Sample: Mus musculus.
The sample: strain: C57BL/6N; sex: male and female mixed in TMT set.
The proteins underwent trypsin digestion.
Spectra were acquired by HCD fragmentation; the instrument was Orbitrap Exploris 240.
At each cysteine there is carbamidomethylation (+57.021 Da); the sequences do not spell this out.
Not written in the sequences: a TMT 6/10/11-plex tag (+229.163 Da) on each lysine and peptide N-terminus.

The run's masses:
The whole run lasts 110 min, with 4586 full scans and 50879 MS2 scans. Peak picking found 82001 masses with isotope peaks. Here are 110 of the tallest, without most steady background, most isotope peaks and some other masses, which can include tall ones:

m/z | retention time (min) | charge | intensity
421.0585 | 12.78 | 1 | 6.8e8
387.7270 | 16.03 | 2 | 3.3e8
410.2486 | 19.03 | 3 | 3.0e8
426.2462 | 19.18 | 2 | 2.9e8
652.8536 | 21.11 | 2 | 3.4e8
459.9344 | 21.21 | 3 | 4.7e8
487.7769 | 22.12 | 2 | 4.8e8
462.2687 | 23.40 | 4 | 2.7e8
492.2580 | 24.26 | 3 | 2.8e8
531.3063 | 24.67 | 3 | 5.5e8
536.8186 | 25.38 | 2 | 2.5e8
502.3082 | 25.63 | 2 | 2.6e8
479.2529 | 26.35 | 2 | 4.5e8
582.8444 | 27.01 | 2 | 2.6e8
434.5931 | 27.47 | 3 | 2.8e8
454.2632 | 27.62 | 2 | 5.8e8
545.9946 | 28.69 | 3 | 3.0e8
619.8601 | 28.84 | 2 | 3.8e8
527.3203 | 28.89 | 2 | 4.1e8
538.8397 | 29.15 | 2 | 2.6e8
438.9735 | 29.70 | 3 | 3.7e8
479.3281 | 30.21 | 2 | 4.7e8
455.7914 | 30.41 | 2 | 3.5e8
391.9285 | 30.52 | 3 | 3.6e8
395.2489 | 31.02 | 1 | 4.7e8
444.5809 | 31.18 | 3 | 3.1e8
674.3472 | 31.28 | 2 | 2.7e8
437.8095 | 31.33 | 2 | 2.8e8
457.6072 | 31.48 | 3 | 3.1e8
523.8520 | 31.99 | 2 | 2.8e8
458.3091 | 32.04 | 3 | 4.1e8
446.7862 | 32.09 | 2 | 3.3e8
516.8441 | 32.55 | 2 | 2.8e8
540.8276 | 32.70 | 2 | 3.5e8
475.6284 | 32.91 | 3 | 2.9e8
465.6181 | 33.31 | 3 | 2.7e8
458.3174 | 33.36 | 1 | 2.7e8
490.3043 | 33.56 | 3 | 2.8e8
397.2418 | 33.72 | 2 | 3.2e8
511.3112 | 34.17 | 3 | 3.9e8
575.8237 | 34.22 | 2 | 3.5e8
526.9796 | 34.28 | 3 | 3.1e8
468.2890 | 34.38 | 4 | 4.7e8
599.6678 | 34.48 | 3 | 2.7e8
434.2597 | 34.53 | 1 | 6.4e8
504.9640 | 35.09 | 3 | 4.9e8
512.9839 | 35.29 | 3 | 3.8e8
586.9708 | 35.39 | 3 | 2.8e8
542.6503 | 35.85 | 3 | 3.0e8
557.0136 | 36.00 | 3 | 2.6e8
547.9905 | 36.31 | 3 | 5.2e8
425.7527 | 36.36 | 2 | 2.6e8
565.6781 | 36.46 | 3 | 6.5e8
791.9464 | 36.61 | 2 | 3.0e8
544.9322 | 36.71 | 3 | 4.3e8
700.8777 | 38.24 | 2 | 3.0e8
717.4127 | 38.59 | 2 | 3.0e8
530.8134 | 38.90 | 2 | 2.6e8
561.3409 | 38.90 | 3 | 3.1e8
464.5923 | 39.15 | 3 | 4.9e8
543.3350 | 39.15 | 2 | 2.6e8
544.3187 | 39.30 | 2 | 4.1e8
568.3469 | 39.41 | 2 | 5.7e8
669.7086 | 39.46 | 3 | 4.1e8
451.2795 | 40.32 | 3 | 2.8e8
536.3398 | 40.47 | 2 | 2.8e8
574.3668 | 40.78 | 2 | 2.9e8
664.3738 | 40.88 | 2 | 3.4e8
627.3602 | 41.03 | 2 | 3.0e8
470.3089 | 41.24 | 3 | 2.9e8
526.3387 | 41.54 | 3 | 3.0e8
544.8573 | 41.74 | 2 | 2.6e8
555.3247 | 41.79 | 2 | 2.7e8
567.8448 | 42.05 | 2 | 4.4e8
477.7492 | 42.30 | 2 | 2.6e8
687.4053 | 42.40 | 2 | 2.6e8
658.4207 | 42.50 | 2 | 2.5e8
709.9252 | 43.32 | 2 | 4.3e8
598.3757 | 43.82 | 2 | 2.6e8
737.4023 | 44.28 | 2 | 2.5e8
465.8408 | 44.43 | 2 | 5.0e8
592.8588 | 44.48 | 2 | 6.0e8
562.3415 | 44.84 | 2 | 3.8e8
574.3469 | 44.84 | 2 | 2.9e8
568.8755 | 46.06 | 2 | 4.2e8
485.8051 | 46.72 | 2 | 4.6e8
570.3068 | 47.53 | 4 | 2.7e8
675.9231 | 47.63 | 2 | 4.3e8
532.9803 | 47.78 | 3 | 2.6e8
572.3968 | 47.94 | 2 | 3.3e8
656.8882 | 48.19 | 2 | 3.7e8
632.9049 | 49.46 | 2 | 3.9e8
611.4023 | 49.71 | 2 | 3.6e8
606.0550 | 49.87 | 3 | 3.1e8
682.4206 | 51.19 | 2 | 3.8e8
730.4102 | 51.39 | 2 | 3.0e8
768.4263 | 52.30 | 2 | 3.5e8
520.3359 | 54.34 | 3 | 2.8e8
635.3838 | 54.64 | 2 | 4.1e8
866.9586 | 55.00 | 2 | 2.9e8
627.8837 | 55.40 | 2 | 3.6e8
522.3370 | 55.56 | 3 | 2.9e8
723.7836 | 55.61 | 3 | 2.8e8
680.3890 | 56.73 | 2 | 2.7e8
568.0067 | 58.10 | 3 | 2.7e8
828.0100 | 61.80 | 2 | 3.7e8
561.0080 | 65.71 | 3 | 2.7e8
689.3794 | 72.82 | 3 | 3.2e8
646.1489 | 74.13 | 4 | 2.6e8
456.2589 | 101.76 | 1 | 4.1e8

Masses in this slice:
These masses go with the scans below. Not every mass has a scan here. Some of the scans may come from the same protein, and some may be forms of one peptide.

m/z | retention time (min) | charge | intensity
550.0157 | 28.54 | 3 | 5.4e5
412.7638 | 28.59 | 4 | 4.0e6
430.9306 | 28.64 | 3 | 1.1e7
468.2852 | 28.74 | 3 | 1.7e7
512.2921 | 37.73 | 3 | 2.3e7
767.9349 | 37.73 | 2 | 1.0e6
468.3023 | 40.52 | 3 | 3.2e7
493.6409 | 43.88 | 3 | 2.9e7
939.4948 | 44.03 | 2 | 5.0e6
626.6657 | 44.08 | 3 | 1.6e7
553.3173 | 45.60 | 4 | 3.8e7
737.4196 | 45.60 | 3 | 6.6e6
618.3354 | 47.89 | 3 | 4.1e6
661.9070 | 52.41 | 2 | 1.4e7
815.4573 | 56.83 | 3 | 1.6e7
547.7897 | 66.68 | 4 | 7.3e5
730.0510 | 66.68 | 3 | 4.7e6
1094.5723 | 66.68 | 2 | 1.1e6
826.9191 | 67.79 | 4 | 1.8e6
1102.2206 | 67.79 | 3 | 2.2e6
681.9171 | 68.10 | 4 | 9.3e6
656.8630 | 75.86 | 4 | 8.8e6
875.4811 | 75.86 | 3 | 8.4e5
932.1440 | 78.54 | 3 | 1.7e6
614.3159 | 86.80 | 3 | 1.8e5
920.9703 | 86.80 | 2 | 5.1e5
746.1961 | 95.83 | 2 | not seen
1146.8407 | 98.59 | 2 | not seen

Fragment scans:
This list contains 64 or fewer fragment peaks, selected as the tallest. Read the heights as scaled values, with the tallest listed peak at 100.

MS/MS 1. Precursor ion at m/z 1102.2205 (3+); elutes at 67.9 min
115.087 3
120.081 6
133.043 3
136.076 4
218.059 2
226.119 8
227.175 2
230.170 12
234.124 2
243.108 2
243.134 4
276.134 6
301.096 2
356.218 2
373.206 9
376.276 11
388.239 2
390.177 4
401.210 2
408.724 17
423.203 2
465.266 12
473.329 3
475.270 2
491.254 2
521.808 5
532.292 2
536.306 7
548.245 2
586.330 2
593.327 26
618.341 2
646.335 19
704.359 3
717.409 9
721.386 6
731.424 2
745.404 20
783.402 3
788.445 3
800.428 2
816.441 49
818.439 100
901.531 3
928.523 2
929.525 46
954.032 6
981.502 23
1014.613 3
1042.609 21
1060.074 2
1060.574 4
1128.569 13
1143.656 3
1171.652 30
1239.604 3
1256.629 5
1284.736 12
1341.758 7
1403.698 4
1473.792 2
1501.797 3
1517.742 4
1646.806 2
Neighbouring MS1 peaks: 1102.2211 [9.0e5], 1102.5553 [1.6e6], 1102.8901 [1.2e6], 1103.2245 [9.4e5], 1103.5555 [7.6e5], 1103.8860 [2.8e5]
Call: GTSGNVALLELGCGTGANFQFYPQGCK (very strong)
Peak assignments: imm(F) = 120.081; imm(C(cam)) = 133.043; imm(Y) = 136.076; int(GC) = 218.059; int(PQ) = 226.119; int(LL) = 227.175; intact tag = 230.170; int(GAN) = 243.108; int(LE) = 243.134; int(FQ) = 276.134; int(LLE) = 356.218; y1+ = 376.276; b2+ = 388.239; int(NFQ) = 390.177; y5-NH3++ = 401.210; int(FQF) = 423.203; b3+ = 475.270; y6++ = 491.254; b4+ = 532.292; y2+ = 536.306; y3+ = 593.327; a5+ = 618.341; b5+ = 646.335; y4-NH3+ = 704.359; a6+ = 717.409; y4+ = 721.386; b6+ = 745.404; a7+ = 788.445; b7+ = 816.441; y5+ = 818.439; a8+ = 901.531; b8+ = 929.525; y6+ = 981.502; a9+ = 1014.613; b9+ = 1042.609; y7+ = 1128.569; a10+ = 1143.656; b10+ = 1171.652; y8-NH3+ = 1239.604; y8+ = 1256.629; b11+ = 1284.736; b12+ = 1341.758; y9+ = 1403.698; a13+ = 1473.792; b13+ = 1501.797; y10+ = 1517.742

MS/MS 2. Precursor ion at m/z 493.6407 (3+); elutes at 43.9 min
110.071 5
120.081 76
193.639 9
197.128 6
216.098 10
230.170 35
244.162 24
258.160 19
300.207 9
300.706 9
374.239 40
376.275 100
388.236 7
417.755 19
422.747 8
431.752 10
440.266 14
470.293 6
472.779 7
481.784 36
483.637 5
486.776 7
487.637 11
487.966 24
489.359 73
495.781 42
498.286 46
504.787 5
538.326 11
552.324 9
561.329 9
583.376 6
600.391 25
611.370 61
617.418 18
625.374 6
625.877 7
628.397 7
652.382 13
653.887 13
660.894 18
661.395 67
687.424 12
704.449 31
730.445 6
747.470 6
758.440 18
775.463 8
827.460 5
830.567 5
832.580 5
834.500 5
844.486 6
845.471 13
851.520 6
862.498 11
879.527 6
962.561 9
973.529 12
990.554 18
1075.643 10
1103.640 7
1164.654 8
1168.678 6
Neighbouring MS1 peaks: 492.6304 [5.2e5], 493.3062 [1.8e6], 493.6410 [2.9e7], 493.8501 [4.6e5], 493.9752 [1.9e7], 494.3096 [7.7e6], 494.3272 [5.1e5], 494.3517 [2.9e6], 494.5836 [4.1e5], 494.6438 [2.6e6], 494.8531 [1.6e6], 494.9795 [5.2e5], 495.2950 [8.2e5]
Call: RELFSQIK (very strong)
Peak assignments: imm(F) = 120.081; b1++ = 193.639; int(SQ) = 216.098; intact tag = 230.170; b2++ = 258.160; y1+ = 376.275; b4++ = 388.236; b5-H2O++ = 422.747; b5++ = 431.752; b6-H2O++ = 486.776; precursor-H2O+++ = 487.637; precursor-NH3+++ = 487.966; y2+ = 489.359; b6++ = 495.781; b2-NH3+ = 498.286; b7++ = 552.324; y3-NH3+ = 600.391; b3-NH3+ = 611.370; y3+ = 617.418; b3+ = 628.397; y4-NH3+ = 687.424; y4+ = 704.449; a4+ = 747.470; b4-NH3+ = 758.440; b4+ = 775.463; a5+ = 834.500; b5-H2O+ = 844.486; b5-NH3+ = 845.471; y5+ = 851.520; b5+ = 862.498; a6+ = 962.561; b6-NH3+ = 973.529; b6+ = 990.554; y7-H2O+ = 1075.643; b7+ = 1103.640

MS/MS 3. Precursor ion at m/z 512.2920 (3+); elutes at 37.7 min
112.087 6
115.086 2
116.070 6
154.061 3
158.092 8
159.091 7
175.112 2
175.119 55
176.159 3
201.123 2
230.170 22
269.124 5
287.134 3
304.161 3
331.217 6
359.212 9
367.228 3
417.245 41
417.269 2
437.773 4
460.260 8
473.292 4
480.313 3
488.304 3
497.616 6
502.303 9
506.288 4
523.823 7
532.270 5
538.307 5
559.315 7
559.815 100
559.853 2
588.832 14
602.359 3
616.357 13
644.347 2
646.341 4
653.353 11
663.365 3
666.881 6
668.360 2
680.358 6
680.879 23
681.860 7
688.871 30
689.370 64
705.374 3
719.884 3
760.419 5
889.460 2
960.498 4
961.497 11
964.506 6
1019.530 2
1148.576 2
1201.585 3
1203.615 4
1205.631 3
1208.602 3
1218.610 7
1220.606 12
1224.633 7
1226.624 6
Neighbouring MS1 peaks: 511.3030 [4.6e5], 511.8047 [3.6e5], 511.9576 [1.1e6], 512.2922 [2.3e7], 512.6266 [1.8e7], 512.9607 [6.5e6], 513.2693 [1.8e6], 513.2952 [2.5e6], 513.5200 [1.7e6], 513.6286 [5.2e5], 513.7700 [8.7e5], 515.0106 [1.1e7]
Call: ETWKDIER (very strong)
Peak assignments: imm(R-NH3) = 112.087; y1-NH3+ = 158.092; imm(W) = 159.091; y1+ = 175.119; intact tag = 230.170; y2-NH3+ = 287.134; y2+ = 304.161; a1+ = 331.217; b1+ = 359.212; y3+ = 417.245; b2+ = 460.260; int(KD) = 473.292; b4++ = 502.303; precursor-H2O+++ = 506.288; y4+ = 532.270; y6++ = 538.307; b5++ = 559.815; y7++ = 588.832; b6++ = 616.357; b3+ = 646.341; b7++ = 680.879; int(TWKD) = 760.419

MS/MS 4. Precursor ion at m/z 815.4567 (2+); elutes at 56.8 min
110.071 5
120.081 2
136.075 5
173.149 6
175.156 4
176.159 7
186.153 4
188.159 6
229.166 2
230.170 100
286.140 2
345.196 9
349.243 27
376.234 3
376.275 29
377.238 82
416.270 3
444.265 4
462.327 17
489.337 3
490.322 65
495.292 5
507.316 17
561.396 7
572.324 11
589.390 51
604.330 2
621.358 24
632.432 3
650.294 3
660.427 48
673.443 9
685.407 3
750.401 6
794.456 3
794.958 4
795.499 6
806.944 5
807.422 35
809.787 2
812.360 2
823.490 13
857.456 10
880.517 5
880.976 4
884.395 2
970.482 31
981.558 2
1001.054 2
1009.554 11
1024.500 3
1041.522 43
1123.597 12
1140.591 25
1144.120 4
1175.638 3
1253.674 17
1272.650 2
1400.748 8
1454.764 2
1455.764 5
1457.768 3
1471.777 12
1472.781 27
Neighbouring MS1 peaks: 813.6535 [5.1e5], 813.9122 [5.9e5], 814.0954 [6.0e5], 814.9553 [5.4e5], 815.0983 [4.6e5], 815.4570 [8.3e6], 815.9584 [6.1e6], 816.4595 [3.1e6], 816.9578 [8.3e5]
Call: FIVAYGENMK (very strong)
Peak assignments: imm(F) = 120.081; imm(Y) = 136.075; intact tag = 230.170; a1+ = 349.243; y1+ = 376.275; b1+ = 377.238; a2+ = 462.327; b2+ = 490.322; y2+ = 507.316; a3+ = 561.396; b3+ = 589.390; y3-NH3+ = 604.330; y3+ = 621.358; a4+ = 632.432; b4+ = 660.427; y4+ = 750.401; a5+ = 795.499; precursor-NH3++ = 806.944; y5+ = 807.422; b5+ = 823.490; b6+ = 880.517; y6+ = 970.482; a7+ = 981.558; b7+ = 1009.554; y7-NH3+ = 1024.500; y7+ = 1041.522; b8+ = 1123.597; y8+ = 1140.591; y9+ = 1253.674
Probable second peptide in the scan: DVQIGDIVTVGECRPLSK, 3+, precursor 815.46. Ions: b2+ = 444.265; b3+ = 572.324; y4+ = 673.443; b4+ = 685.407; b6+ = 857.456; y8+ = 1175.638

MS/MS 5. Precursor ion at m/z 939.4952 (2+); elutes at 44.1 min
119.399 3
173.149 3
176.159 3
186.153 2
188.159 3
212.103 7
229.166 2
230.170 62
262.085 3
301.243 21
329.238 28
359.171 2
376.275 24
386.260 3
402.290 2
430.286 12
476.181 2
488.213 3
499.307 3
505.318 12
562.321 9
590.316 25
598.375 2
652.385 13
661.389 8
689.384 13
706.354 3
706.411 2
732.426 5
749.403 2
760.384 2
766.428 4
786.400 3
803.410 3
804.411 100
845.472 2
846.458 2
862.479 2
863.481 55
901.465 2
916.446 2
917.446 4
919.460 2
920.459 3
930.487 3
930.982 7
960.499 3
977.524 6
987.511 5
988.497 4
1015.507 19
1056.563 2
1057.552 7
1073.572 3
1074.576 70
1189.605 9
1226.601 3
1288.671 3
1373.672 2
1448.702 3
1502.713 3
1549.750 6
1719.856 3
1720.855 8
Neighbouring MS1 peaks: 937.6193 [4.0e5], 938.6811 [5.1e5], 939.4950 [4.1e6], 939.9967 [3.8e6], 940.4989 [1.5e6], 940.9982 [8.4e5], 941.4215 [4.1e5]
Call: VTCVDPNPNFEK (very strong)
Peak assignments: int(PN) = 212.103; intact tag = 230.170; int(TC) = 262.085; a1+ = 301.243; b1+ = 329.238; int(PNF) = 359.171; y1+ = 376.275; a2+ = 402.290; b2+ = 430.286; int(TCVD) = 476.181; int(PNFE) = 488.213; y2+ = 505.318; a3+ = 562.321; b3+ = 590.316; y3+ = 652.385; a4+ = 661.389; b4+ = 689.384; y4-NH3+ = 749.403; y4+ = 766.428; b5-H2O+ = 786.400; b5+ = 804.411; y5-H2O+ = 845.472; y5-NH3+ = 846.458; y5+ = 863.481; b6+ = 901.465; precursor-H2O++ = 930.487; precursor-NH3++ = 930.982; y6-NH3+ = 960.499; y6+ = 977.524; a7+ = 987.511; b7+ = 1015.507; y7-H2O+ = 1056.563; y7-NH3+ = 1057.552; y7+ = 1074.576; y8+ = 1189.605; b9+ = 1226.601; y9+ = 1288.671; b10+ = 1373.672; y10+ = 1448.702; b11+ = 1502.713; y11+ = 1549.750

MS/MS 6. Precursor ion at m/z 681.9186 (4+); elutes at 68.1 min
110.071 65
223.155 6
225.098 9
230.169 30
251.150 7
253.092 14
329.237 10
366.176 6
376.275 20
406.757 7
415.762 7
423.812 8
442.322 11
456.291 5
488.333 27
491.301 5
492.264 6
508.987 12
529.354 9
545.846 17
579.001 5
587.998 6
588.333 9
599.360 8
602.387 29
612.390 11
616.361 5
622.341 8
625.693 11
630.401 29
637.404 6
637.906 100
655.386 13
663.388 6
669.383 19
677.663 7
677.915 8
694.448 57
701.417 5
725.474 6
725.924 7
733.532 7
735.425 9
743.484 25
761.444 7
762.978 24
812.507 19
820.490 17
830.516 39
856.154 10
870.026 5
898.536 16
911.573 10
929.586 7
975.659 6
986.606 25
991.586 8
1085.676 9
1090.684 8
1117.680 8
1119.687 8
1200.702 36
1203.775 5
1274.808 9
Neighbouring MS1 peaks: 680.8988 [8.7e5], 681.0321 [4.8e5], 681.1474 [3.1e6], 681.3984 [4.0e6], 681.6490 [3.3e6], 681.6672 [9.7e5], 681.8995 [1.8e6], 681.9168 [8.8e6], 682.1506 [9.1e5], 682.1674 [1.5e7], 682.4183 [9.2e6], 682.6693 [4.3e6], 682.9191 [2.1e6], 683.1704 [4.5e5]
Call: VISTLSVGVDHLALDEIKK (very strong)
Peak assignments: imm(H) = 110.071; int(HL-CO) = 223.155; int(DH-CO) = 225.098; intact tag = 230.169; int(HL) = 251.150; int(DH) = 253.092; b1+ = 329.237; int(DHL) = 366.176; y1+ = 376.275; y3++ = 423.812; b2+ = 442.322; y4++ = 488.333; y9+++ = 508.987; b3+ = 529.354; y5++ = 545.846; y12+++ = 599.360; y6++ = 602.387; b4-H2O+ = 612.390; b4+ = 630.401; y7++ = 637.906; b11++ = 669.383; precursor-NH3++++ = 677.663; precursor-NH3++++ isotope = 677.915; y8++ = 694.448; b5-H2O+ = 725.474; b12++ = 725.924; y2+ = 733.532; b5+ = 743.484; b13++ = 761.444; y9++ = 762.978; b6-H2O+ = 812.507; y10++ = 820.490; b6+ = 830.516; y11++ = 870.026; y12++ = 898.536; b7-H2O+ = 911.573; b7+ = 929.586; y4+ = 975.659; b8+ = 986.606; y14++ = 991.586; b9+ = 1085.676; y5+ = 1090.684; b10+ = 1200.702; y6+ = 1203.775; y7+ = 1274.808

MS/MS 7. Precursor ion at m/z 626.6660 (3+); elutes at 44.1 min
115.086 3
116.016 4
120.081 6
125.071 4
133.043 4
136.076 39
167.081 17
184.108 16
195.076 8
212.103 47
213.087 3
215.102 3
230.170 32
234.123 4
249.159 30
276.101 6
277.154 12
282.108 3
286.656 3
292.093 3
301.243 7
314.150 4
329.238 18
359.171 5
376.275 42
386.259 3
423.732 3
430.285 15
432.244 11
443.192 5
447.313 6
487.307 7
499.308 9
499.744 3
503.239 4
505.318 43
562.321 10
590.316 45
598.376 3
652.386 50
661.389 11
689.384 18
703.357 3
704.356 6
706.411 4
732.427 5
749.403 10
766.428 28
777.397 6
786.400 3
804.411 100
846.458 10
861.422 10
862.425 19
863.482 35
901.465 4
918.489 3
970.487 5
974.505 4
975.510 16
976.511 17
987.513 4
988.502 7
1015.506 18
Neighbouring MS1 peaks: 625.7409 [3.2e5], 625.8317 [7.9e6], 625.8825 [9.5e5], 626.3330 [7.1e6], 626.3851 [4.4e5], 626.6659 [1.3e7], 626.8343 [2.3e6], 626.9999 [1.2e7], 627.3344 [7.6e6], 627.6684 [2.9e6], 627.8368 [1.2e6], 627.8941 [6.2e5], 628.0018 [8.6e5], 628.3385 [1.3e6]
The same neutral mass as scan 5, at another charge and at about the same time. Shared peaks include that scan's b5+, b6+, b7+, y1+, y2+, y3+, y4+ and y5+.
Call: VTCVDPNPNFEK (very strong)
Peak assignments: imm(F) = 120.081; imm(C(cam)) = 133.043; int(PN-CO) = 184.108; int(PN) = 212.103; int(DP) = 213.087; int(VD) = 215.102; intact tag = 230.170; a1+ = 301.243; b1+ = 329.238; int(PNF) = 359.171; y1+ = 376.275; y5-NH3++ = 423.732; b2+ = 430.285; y5++ = 432.244; y2-H2O+ = 487.307; y2+ = 505.318; a3+ = 562.321; b3+ = 590.316; y3+ = 652.386; a4+ = 661.389; b4+ = 689.384; y4-NH3+ = 749.403; y4+ = 766.428; b5-H2O+ = 786.400; b5+ = 804.411; y5-NH3+ = 846.458; y5+ = 863.482; b6+ = 901.465; a7+ = 987.513; b7+ = 1015.506

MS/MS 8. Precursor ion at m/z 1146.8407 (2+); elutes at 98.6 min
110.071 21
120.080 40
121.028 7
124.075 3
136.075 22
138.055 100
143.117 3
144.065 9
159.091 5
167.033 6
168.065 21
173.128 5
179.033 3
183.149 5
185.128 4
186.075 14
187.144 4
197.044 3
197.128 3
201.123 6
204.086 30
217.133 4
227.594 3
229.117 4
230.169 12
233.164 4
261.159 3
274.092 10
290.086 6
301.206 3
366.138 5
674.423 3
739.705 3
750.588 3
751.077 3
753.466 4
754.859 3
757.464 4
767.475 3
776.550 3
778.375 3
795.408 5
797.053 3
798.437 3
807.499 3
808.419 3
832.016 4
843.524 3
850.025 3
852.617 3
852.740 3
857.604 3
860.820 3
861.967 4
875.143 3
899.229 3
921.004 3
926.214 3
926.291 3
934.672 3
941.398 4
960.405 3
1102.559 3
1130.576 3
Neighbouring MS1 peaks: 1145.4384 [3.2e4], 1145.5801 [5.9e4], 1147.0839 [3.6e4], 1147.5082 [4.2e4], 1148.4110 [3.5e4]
Call: not identified

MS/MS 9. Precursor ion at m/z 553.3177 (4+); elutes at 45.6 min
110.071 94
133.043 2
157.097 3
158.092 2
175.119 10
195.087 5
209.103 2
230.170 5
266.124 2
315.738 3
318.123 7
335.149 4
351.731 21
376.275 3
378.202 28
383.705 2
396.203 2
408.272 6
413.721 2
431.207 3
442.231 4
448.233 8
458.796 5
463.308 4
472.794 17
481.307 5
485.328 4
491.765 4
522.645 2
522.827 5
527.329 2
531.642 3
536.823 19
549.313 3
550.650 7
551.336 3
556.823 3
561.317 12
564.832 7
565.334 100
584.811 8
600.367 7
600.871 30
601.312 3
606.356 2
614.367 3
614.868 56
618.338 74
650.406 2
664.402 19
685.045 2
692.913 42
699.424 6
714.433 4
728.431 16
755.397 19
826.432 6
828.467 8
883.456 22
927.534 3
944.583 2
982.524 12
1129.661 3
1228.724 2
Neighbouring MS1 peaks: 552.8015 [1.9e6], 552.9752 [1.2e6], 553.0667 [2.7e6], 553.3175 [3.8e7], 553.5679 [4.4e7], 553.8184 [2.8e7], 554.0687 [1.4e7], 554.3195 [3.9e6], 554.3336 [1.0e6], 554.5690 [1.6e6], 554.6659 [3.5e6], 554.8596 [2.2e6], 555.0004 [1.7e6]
Call: KDLEQGVVGAHGLLCR (very strong)
Peak assignments: imm(H) = 110.071; imm(C(cam)) = 133.043; int(GV) = 157.097; y1-NH3+ = 158.092; y1+ = 175.119; int(HG) = 195.087; int(AH) = 209.103; intact tag = 230.170; int(GAH) = 266.124; y2-NH3+ = 318.123; y2+ = 335.149; b2++ = 351.731; y6++ = 378.202; b3++ = 408.272; y7++ = 413.721; y3-NH3+ = 431.207; y8++ = 442.231; y3+ = 448.233; b4++ = 472.794; y9++ = 491.765; b11+++ = 531.642; b5++ = 536.823; b12+++ = 550.650; b6-NH3++ = 556.823; y4+ = 561.317; b6++ = 565.334; y5-NH3+ = 601.312; b7-NH3++ = 606.356; b7++ = 614.868; y5+ = 618.338; b8++ = 664.402; b9++ = 692.913; b10++ = 728.431; y6+ = 755.397; y7+ = 826.432; y8+ = 883.456; b4+ = 944.583; y9+ = 982.524; b6+ = 1129.661; b7+ = 1228.724

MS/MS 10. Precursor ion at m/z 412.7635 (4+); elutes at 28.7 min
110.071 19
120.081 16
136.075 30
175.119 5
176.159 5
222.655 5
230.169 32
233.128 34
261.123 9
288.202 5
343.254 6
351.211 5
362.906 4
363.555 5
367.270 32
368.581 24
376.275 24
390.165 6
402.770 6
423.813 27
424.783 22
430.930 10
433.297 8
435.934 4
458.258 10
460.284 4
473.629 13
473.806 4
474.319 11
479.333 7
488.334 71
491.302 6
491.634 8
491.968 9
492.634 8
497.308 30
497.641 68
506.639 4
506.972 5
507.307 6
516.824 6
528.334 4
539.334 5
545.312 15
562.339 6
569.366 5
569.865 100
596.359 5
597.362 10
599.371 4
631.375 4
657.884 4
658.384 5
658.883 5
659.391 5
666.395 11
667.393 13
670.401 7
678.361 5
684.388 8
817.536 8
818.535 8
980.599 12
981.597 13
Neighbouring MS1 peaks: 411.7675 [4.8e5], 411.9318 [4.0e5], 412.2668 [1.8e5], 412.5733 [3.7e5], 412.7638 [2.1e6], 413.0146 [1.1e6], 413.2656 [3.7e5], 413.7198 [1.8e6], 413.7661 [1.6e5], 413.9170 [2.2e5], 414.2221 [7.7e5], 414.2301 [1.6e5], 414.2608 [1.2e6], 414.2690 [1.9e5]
Call: LSDRVDKK (very strong)
Peak assignments: intact tag = 230.169; b1+ = 343.254; b4++ = 351.211; y2++ = 367.270; y5+++ = 368.581; y1+ = 376.275; y3++ = 424.783; y7+++ = 435.934; b6++ = 458.258; y4++ = 474.319; b3+ = 545.312; b4-NH3+ = 684.388

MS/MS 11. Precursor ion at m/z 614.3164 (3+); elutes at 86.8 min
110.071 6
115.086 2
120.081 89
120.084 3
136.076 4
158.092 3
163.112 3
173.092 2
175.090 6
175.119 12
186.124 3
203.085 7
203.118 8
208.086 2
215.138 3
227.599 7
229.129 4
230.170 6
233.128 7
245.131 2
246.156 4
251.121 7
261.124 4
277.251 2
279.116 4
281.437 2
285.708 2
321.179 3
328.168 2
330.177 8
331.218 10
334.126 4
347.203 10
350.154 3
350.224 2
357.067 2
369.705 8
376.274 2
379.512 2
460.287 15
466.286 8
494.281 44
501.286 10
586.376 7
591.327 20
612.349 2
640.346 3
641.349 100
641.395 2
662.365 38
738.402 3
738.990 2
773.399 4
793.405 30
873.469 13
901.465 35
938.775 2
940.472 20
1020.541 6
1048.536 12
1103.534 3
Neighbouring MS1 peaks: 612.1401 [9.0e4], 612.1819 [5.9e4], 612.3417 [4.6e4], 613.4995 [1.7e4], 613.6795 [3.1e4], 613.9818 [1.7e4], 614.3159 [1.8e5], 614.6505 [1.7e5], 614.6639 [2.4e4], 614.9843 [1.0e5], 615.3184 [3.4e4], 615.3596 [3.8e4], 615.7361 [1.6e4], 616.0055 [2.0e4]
Call: TYFPYFMAMLTAR (very strong)
Peak assignments: imm(F) = 120.081; imm(Y) = 136.076; y1-NH3+ = 158.092; int(TA) = 173.092; int(MA-CO) = 175.090; y1+ = 175.119; int(MA) = 203.085; int(LT) = 215.138; y2-NH3+ = 229.129; intact tag = 230.170; int(PY-CO) = 233.128; int(ML) = 245.131; y2+ = 246.156; int(FM-CO) = 251.121; int(PY) = 261.124; int(FM) = 279.116; y3-NH3+ = 330.177; b1+ = 331.218; int(MAM) = 334.126; y3+ = 347.203; int(FMA) = 350.154; y4+ = 460.287; a2+ = 466.286; b2+ = 494.281; y5+ = 591.327; b3+ = 641.349; y6+ = 662.365; b4+ = 738.402; y7+ = 793.405; a5+ = 873.469; b5+ = 901.465; y8+ = 940.472; a6+ = 1020.541; b6+ = 1048.536; y9+ = 1103.534

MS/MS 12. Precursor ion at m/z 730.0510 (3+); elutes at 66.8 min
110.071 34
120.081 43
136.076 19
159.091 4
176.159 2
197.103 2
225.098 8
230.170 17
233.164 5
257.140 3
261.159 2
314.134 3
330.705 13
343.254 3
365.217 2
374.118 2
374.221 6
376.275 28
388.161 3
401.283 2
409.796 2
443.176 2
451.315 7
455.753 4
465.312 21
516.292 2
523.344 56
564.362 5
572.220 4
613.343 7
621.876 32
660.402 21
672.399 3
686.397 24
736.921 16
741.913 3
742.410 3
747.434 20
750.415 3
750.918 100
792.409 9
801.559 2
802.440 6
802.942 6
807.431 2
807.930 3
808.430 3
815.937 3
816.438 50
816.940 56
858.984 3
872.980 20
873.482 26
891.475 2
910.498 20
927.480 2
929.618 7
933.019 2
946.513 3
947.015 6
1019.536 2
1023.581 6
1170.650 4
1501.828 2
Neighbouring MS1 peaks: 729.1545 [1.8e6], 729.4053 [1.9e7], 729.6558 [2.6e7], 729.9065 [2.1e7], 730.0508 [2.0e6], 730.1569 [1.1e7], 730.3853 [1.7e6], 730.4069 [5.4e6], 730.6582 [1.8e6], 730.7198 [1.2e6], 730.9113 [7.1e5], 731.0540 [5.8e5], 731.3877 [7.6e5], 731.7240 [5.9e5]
Call: AQFSEVQLEWQPPPFR (strong)
Peak assignments: imm(F) = 120.081; imm(W) = 159.091; intact tag = 230.170; y4+ = 516.292; y5+ = 613.343; b5+ = 792.409; b6+ = 891.475; y7+ = 927.480; b7+ = 1019.536
Probable second peptide in the scan: LKTQPTDEEMLFIYSHFK, 4+, precursor 729.41. Ions: y1+ = 376.275; y2+ = 523.344; y3+ = 660.402; y4+ = 747.434; b3+ = 801.559; y5+ = 910.498; b4+ = 929.618; y6+ = 1023.581; y7+ = 1170.650

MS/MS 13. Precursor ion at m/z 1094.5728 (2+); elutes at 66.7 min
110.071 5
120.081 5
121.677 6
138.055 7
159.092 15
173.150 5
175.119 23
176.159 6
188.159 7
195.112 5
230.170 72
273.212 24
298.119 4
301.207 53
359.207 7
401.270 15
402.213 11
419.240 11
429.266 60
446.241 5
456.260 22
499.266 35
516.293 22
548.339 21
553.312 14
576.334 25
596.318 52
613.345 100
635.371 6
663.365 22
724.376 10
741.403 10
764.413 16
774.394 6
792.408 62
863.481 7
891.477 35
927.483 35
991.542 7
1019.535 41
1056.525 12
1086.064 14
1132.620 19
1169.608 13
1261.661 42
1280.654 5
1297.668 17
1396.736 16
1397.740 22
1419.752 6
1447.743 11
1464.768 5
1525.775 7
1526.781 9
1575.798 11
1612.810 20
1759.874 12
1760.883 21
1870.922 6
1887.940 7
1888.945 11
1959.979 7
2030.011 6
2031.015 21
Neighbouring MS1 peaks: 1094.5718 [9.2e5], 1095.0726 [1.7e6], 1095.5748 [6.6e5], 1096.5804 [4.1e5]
Same neutral mass as scan 12, at another charge and at about the same time. The peaks in common include that scan's b5+, b6+, b7+, y4+, y5+ and y7+.
Call: AQFSEVQLEWQPPPFR (very strong)
Peak assignments: imm(F) = 120.081; imm(W) = 159.092; y1+ = 175.119; int(PP) = 195.112; intact tag = 230.170; a1+ = 273.212; b1+ = 301.207; a2+ = 401.270; y3-NH3+ = 402.213; y3+ = 419.240; b2+ = 429.266; y4-NH3+ = 499.266; y4+ = 516.293; a3+ = 548.339; b3+ = 576.334; y5-NH3+ = 596.318; y5+ = 613.345; a4+ = 635.371; b4+ = 663.365; y6-NH3+ = 724.376; y6+ = 741.403; a5+ = 764.413; b5-H2O+ = 774.394; b5+ = 792.408; a6+ = 863.481; b6+ = 891.477; y7+ = 927.483; a7+ = 991.542; b7+ = 1019.535; y8+ = 1056.525; precursor-NH3++ = 1086.064; b8+ = 1132.620; y9+ = 1169.608; b9+ = 1261.661; y10+ = 1297.668; y11+ = 1396.736; y11+ isotope = 1397.740; a10+ = 1419.752; b10+ = 1447.743; y12+ = 1525.775; y12+ isotope = 1526.781; b11+ = 1575.798; y13+ = 1612.810; y14+ = 1759.874; y14+ isotope = 1760.883; y15-NH3+ = 1870.922; y15+ = 1887.940; y15+ isotope = 1888.945

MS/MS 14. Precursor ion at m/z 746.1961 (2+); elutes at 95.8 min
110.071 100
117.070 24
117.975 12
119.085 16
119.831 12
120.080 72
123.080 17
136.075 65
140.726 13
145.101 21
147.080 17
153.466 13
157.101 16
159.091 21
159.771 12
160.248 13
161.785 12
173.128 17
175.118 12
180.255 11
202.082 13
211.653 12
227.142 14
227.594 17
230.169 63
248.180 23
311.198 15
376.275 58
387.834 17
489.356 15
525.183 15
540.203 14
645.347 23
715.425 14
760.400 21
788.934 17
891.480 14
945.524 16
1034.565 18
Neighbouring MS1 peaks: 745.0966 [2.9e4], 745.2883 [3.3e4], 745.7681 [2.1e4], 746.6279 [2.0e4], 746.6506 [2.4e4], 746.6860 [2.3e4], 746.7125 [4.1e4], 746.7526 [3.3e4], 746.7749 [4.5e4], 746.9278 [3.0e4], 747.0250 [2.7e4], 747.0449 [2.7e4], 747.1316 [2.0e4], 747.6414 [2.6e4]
Call: unidentified

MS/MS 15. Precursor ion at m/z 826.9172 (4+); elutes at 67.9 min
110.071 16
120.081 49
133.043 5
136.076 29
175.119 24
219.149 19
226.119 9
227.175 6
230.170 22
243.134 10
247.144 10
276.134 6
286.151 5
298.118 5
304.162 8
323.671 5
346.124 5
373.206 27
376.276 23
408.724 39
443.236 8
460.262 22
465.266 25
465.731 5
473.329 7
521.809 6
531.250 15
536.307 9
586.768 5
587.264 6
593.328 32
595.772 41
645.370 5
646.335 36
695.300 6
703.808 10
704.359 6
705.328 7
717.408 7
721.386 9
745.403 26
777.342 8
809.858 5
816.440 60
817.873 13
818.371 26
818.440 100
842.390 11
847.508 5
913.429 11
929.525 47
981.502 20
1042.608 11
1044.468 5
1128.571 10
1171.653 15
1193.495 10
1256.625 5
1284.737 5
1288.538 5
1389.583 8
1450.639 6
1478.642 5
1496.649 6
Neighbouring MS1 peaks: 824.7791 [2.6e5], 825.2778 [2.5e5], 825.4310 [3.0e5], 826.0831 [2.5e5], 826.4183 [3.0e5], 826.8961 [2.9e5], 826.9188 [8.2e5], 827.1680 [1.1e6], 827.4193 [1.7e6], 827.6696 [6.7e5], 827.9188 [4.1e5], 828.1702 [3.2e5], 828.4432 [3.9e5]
The same neutral mass as scan 1, at another charge and at about the same time. Shared peaks include that scan's y1+, y2+, y3+, y4+, y5+, y6+, y7+ and y8+.
Call: GTSGNVALLELGCGTGANFQFYPQGCK (very strong)
Peak assignments: imm(F) = 120.081; imm(C(cam)) = 133.043; imm(Y) = 136.076; int(PQ) = 226.119; int(LL) = 227.175; intact tag = 230.170; int(LE) = 243.134; int(FQ) = 276.134; y1+ = 376.276; y2+ = 536.307; y3+ = 593.328; b5+ = 646.335; y4-NH3+ = 704.359; a6+ = 717.408; y4+ = 721.386; b6+ = 745.403; b7+ = 816.440; y5+ = 818.440; b8+ = 929.525; y6+ = 981.502; b9+ = 1042.608; y7+ = 1128.571; b10+ = 1171.653; y8+ = 1256.625; b11+ = 1284.737

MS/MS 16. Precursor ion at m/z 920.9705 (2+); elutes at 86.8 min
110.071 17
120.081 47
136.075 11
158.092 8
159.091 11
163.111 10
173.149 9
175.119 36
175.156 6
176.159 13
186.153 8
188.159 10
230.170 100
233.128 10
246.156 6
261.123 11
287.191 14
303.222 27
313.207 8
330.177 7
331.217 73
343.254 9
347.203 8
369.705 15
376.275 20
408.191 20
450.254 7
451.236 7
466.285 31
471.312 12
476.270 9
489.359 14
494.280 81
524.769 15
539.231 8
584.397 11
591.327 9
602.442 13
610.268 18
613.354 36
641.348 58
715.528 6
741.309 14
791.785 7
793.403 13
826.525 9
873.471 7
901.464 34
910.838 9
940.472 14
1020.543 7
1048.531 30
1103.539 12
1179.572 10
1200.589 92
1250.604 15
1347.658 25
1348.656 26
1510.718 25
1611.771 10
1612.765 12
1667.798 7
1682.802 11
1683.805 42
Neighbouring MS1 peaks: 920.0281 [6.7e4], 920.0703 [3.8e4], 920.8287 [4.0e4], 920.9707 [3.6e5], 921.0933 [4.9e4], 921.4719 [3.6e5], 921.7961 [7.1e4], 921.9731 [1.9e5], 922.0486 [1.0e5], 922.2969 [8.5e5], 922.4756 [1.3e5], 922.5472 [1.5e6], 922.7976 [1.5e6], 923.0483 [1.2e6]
Same neutral mass as scan 11, in a different charge state and at about the same time. The peaks in common include that scan's b6+, y1+, y2+, y3+, y5+, y7+, y8+ and y9+.
Call: TYFPYFMAMLTAR (very strong)
Peak assignments: imm(F) = 120.081; imm(Y) = 136.075; y1-NH3+ = 158.092; y1+ = 175.119; intact tag = 230.170; int(PY-CO) = 233.128; y2+ = 246.156; int(PY) = 261.123; a1+ = 303.222; y3-NH3+ = 330.177; b1+ = 331.217; y3+ = 347.203; int(YFP) = 408.191; a2+ = 466.285; b2-H2O+ = 476.270; b2+ = 494.280; int(PYFM) = 539.231; y5+ = 591.327; int(PYFMA) = 610.268; a3+ = 613.354; b3+ = 641.348; int(PYFMAM) = 741.309; y7+ = 793.403; a5+ = 873.471; b5+ = 901.464; y8+ = 940.472; a6+ = 1020.543; b6+ = 1048.531; y9+ = 1103.539; b7+ = 1179.572; y10+ = 1200.589; b8+ = 1250.604; y11+ = 1347.658; y11+ isotope = 1348.656; y12+ = 1510.718

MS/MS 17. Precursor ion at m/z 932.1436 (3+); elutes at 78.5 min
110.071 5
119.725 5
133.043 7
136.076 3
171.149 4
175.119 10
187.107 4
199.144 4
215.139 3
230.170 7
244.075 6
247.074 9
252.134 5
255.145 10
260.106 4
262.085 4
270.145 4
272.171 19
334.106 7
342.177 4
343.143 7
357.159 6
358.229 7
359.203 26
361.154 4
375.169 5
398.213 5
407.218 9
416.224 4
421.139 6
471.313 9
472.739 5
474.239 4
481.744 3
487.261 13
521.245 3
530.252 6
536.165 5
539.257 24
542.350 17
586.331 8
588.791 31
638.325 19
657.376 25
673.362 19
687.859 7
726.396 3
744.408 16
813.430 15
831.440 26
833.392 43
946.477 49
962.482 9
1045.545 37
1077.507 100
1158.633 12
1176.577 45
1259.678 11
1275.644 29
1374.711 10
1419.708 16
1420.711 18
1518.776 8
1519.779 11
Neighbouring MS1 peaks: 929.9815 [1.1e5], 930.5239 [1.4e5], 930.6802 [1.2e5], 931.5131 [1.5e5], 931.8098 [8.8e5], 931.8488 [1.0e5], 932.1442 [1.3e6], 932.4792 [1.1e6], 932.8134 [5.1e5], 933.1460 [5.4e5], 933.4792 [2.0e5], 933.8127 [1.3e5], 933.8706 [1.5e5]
Call: QLADSSMDVVVCTLVLCSVQSPR isolated at M+1 (very strong)
Peak assignments: imm(C(cam)) = 133.043; int(VV-CO) = 171.149; y1+ = 175.119; int(SV) = 187.107; int(VV) = 199.144; int(TL) = 215.139; intact tag = 230.170; int(CT-H2O) = 244.075; int(MD) = 247.074; y2-NH3+ = 255.145; int(VC) = 260.106; int(CT) = 262.085; y2+ = 272.171; int(SMD) = 334.106; y3-NH3+ = 342.177; int(VCT-H2O) = 343.143; int(CTL-H2O) = 357.159; b1+ = 358.229; y3+ = 359.203; int(VCT) = 361.154; int(CTL) = 375.169; int(DSSM) = 421.139; b2+ = 471.313; int(VCTL) = 474.239; y4+ = 487.261; b3+ = 542.350; y5+ = 586.331; b4+ = 657.376; y6+ = 673.362; b5-H2O+ = 726.396; b5+ = 744.408; b6-H2O+ = 813.430; b6+ = 831.440; y7+ = 833.392; y8+ = 946.477; b7+ = 962.482; y9+ = 1045.545; b8+ = 1077.507; y10+ = 1158.633; b9+ = 1176.577; y11+ = 1259.678; b10+ = 1275.644; b11+ = 1374.711; y12+ = 1419.708; y12+ isotope = 1420.711; y13+ = 1518.776; y13+ isotope = 1519.779

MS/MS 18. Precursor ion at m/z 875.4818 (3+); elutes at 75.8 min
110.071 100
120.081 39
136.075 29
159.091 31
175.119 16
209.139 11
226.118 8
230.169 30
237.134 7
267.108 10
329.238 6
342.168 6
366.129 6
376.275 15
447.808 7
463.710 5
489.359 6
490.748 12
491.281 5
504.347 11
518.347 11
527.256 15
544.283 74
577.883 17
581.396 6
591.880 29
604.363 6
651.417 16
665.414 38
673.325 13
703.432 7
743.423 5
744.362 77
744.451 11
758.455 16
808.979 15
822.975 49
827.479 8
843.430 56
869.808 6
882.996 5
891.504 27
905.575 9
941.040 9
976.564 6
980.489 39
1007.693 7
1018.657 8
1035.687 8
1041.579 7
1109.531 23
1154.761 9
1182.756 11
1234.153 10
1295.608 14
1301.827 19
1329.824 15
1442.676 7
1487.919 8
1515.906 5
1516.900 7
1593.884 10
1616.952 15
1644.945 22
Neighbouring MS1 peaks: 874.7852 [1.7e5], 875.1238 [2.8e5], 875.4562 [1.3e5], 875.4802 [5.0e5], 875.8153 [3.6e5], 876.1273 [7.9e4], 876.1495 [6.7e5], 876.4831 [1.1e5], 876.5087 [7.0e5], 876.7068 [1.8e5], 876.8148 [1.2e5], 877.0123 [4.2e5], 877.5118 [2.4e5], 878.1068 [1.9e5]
Call: VLRPGGLLFFWEHVAEPQGSR (very strong)
Peak assignments: imm(H) = 110.071; imm(F) = 120.081; imm(W) = 159.091; y1+ = 175.119; int(HV-CO) = 209.139; int(PQ) = 226.118; intact tag = 230.169; int(HV) = 237.134; int(EH) = 267.108; b1+ = 329.238; y9++ = 490.748; b8++ = 518.347; y5-NH3+ = 527.256; y5+ = 544.283; b3-NH3+ = 581.396; b9++ = 591.880; b10++ = 665.414; y6+ = 673.325; y7+ = 744.362; b11++ = 758.455; b12++ = 822.975; y8+ = 843.430; precursor-NH3+++ = 869.808; b13-NH3++ = 882.996; b13++ = 891.504; b7-NH3+ = 905.575; b14++ = 941.040; b15++ = 976.564; y9+ = 980.489; a8+ = 1007.693; b8-NH3+ = 1018.657; b8+ = 1035.687; y10+ = 1109.531; a9+ = 1154.761; b9+ = 1182.756; y11+ = 1295.608; a10+ = 1301.827; b10+ = 1329.824; y12+ = 1442.676; b11+ = 1515.906; b11+ isotope = 1516.900; a12+ = 1616.952; b12+ = 1644.945

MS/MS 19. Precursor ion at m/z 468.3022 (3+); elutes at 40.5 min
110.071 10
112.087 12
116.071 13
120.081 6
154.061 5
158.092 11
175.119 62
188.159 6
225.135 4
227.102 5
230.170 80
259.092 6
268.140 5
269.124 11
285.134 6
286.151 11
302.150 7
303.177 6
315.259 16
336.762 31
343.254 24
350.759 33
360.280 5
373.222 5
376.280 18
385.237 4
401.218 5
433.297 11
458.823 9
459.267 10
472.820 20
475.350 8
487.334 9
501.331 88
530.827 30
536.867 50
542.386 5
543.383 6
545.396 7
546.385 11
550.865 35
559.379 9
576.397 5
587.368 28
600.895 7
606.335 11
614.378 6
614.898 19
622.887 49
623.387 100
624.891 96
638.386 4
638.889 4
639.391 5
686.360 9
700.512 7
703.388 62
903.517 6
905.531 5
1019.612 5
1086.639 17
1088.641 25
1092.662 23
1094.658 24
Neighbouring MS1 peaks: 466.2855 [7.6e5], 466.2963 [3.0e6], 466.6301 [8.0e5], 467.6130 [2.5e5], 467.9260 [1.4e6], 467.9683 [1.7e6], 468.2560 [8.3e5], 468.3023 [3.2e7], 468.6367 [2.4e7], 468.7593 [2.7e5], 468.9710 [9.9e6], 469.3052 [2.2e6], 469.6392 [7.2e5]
Call: LKPFGVQR (very strong)
Peak assignments: imm(R-NH3) = 112.087; imm(F) = 120.081; y1-NH3+ = 158.092; y1+ = 175.119; intact tag = 230.170; y2-NH3+ = 286.151; int(PFG) = 302.150; y2+ = 303.177; a1+ = 315.259; b1+ = 343.254; b2++ = 350.759; int(PFGV) = 401.218; y4+ = 459.267; b4++ = 472.820; b5++ = 501.331; y7++ = 530.827; b6++ = 550.865; y5+ = 606.335; b7++ = 614.898; y6-NH3+ = 686.360; b2+ = 700.512; y6+ = 703.388

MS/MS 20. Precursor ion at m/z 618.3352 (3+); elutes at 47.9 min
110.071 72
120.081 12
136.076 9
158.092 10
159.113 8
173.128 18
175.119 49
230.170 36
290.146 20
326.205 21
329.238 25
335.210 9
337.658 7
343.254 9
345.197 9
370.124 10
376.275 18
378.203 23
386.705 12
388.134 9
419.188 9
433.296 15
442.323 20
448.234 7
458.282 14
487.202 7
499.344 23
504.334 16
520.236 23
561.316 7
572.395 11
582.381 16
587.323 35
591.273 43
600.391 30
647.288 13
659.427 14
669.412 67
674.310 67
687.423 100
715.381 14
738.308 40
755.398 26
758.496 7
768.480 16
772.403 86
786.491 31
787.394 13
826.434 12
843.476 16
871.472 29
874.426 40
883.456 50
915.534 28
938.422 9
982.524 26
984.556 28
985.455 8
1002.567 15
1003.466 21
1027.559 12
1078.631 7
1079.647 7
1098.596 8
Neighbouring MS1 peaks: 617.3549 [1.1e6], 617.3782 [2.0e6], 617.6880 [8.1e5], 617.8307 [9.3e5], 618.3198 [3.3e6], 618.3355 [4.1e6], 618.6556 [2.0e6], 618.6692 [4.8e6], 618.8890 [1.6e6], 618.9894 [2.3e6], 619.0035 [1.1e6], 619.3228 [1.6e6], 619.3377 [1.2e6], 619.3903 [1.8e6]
Relative to scan 9, this peptide measures about 357.26 Da lighter. Shared peaks include scan 9's y1+, y3+, y4+, y6+, y6++, y7+, y8+ and y9+. Moved by the same mass: that scan's b4+ to 587.323 (b3+ here), b6+ to 772.403 (b5+ here), b7+ to 871.472 (b6+ here).
Call: DLEQGVVGAHGLLCR (very strong)
Peak assignments: imm(H) = 110.071; y1-NH3+ = 158.092; y1+ = 175.119; intact tag = 230.170; b1+ = 345.197; y6++ = 378.203; y3+ = 448.234; b2+ = 458.282; y4+ = 561.316; b3+ = 587.323; b4+ = 715.381; y6+ = 755.398; b5+ = 772.403; y7+ = 826.434; a6+ = 843.476; b6+ = 871.472; y8+ = 883.456; y9+ = 982.524; b8+ = 1027.559; b9+ = 1098.596

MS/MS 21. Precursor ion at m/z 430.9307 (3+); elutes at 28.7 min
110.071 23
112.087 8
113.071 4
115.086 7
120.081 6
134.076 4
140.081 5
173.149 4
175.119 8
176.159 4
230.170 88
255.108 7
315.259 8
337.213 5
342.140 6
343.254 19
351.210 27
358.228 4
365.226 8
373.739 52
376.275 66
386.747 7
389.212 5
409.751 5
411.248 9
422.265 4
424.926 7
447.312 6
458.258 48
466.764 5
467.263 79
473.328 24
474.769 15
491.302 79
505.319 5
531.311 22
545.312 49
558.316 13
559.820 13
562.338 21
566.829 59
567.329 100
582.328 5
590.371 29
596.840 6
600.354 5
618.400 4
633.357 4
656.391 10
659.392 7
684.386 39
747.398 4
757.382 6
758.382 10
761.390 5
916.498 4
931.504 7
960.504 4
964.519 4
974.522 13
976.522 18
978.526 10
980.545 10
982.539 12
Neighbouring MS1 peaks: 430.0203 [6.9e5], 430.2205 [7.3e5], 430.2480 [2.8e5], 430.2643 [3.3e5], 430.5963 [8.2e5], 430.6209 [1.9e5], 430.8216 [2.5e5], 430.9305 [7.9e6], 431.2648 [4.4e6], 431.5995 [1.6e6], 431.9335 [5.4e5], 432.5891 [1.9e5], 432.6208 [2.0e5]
Against scan 10, the neutral mass is about 357.25 Da lighter. Shared peaks include that scan's b1+, b3+, b4++, b6++ and y1+.
Call: LSDRVDK (strong)
Peak assignments: imm(R-NH3) = 112.087; intact tag = 230.170; a1+ = 315.259; b1+ = 343.254; b4++ = 351.210; y4-NH3++ = 365.226; y4++ = 373.739; y1+ = 376.275; precursor-H2O+++ = 424.926; b6++ = 458.258; y6++ = 474.769; y2+ = 491.302; b3+ = 545.312; y3+ = 590.371; b4-NH3+ = 684.386; y6-NH3+ = 931.504

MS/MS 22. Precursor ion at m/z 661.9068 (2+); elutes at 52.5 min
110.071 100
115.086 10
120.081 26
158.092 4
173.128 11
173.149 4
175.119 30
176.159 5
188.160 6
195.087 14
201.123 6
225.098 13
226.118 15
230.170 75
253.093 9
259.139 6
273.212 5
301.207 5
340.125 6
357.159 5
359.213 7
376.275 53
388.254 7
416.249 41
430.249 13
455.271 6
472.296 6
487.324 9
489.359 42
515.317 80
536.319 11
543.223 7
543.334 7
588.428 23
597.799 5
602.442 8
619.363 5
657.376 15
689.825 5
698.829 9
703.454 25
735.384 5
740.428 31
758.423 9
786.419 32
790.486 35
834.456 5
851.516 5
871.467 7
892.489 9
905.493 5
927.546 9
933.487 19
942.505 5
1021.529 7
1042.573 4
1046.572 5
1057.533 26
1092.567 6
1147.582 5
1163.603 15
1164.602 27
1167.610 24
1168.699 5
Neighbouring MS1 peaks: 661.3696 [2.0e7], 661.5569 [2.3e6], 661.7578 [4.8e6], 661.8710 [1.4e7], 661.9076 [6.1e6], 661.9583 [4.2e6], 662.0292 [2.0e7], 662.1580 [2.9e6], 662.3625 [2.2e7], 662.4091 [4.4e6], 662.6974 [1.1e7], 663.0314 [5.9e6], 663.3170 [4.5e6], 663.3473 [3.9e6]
Against scan 2, this peptide measures about 156.10 Da lighter. Shared peaks include scan 2's y1+, y2+ and y5+. Shifted by that mass: scan 2's b3+ to 472.296 (b2+ here), b4+ to 619.363 (b3+ here), b6+ to 834.456 (b5+ here).
Call: ELFSQIK (moderate); or ETFQVLK (very weak)
The fragments do not clearly separate these candidates.
Peak assignments, taking the likeliest candidate: imm(F) = 120.081; intact tag = 230.170; b1+ = 359.213; y1+ = 376.275; b2+ = 472.296; y2+ = 489.359; b3+ = 619.363; b5+ = 834.456; y5+ = 851.516
Probable second peptide in the scan: AELNEFLTR, 2+, precursor 661.37. Ions: y1+ = 175.119; b2+ = 430.249; y4+ = 536.319; b3+ = 543.334; b4+ = 657.376; b5+ = 786.419; y7+ = 892.489; b6+ = 933.487; y8+ = 1021.529; b7+ = 1046.572

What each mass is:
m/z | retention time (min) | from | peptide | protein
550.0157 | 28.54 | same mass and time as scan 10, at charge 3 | LSDRVDKK | Grhpr
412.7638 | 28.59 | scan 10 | LSDRVDKK | Grhpr
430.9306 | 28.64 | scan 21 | LSDRVDK | Grhpr
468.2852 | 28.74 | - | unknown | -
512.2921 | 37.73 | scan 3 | ETWKDIER | Tmt1b
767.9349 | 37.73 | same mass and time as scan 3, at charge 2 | ETWKDIER | Tmt1b
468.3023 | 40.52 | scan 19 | LKPFGVQR | Grhpr
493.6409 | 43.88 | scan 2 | RELFSQIK | Tmt1b
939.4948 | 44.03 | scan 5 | VTCVDPNPNFEK | Tmt1b
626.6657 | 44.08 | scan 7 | VTCVDPNPNFEK | Tmt1b
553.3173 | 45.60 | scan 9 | KDLEQGVVGAHGLLCR | Grhpr
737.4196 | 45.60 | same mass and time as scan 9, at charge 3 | KDLEQGVVGAHGLLCR | Grhpr
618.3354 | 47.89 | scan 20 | DLEQGVVGAHGLLCR | Grhpr
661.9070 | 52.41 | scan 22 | ELFSQIK (uncertain) | Tmt1b, if the peptide is right
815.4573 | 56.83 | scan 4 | FIVAYGENMK | Tmt1b
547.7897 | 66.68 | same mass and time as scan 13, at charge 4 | AQFSEVQLEWQPPPFR | Tmt1b
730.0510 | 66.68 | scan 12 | AQFSEVQLEWQPPPFR | Tmt1b
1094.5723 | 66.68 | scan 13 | AQFSEVQLEWQPPPFR | Tmt1b
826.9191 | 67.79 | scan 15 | GTSGNVALLELGCGTGANFQFYPQGCK | Tmt1b
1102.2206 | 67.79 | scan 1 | GTSGNVALLELGCGTGANFQFYPQGCK | Tmt1b
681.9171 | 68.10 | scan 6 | VISTLSVGVDHLALDEIKK | Grhpr
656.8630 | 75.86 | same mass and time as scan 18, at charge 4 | VLRPGGLLFFWEHVAEPQGSR | Tmt1b
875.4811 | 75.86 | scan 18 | VLRPGGLLFFWEHVAEPQGSR | Tmt1b
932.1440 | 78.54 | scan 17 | QLADSSMDVVVCTLVLCSVQSPR isolated at M+1 | Tmt1b
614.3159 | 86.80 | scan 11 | TYFPYFMAMLTAR | Tmt1b
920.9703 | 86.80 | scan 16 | TYFPYFMAMLTAR | Tmt1b
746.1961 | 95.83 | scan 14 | unknown | -
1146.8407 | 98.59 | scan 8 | unknown | -

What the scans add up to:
- Scans 1, 2, 3, 4, 5, 7, 11, 12, 13, 15, 16, 17 and 18: 9 peptides of Thiol S-methyltransferase TMT1B (Tmt1b, Q9DD20). These scans cover residues 34-46, 56-63, 67-105, 122-154, 163-183 and 207-230 of its 244 residues. Scan 22 may belong here too.
- Scans 6, 9, 10, 19, 20 and 21: 6 peptides of Glyoxylate reductase/hydroxypyruvate reductase (Grhpr, Q91Z53). These scans cover residues 43-66, 77-95 and 172-179 of its 328 residues.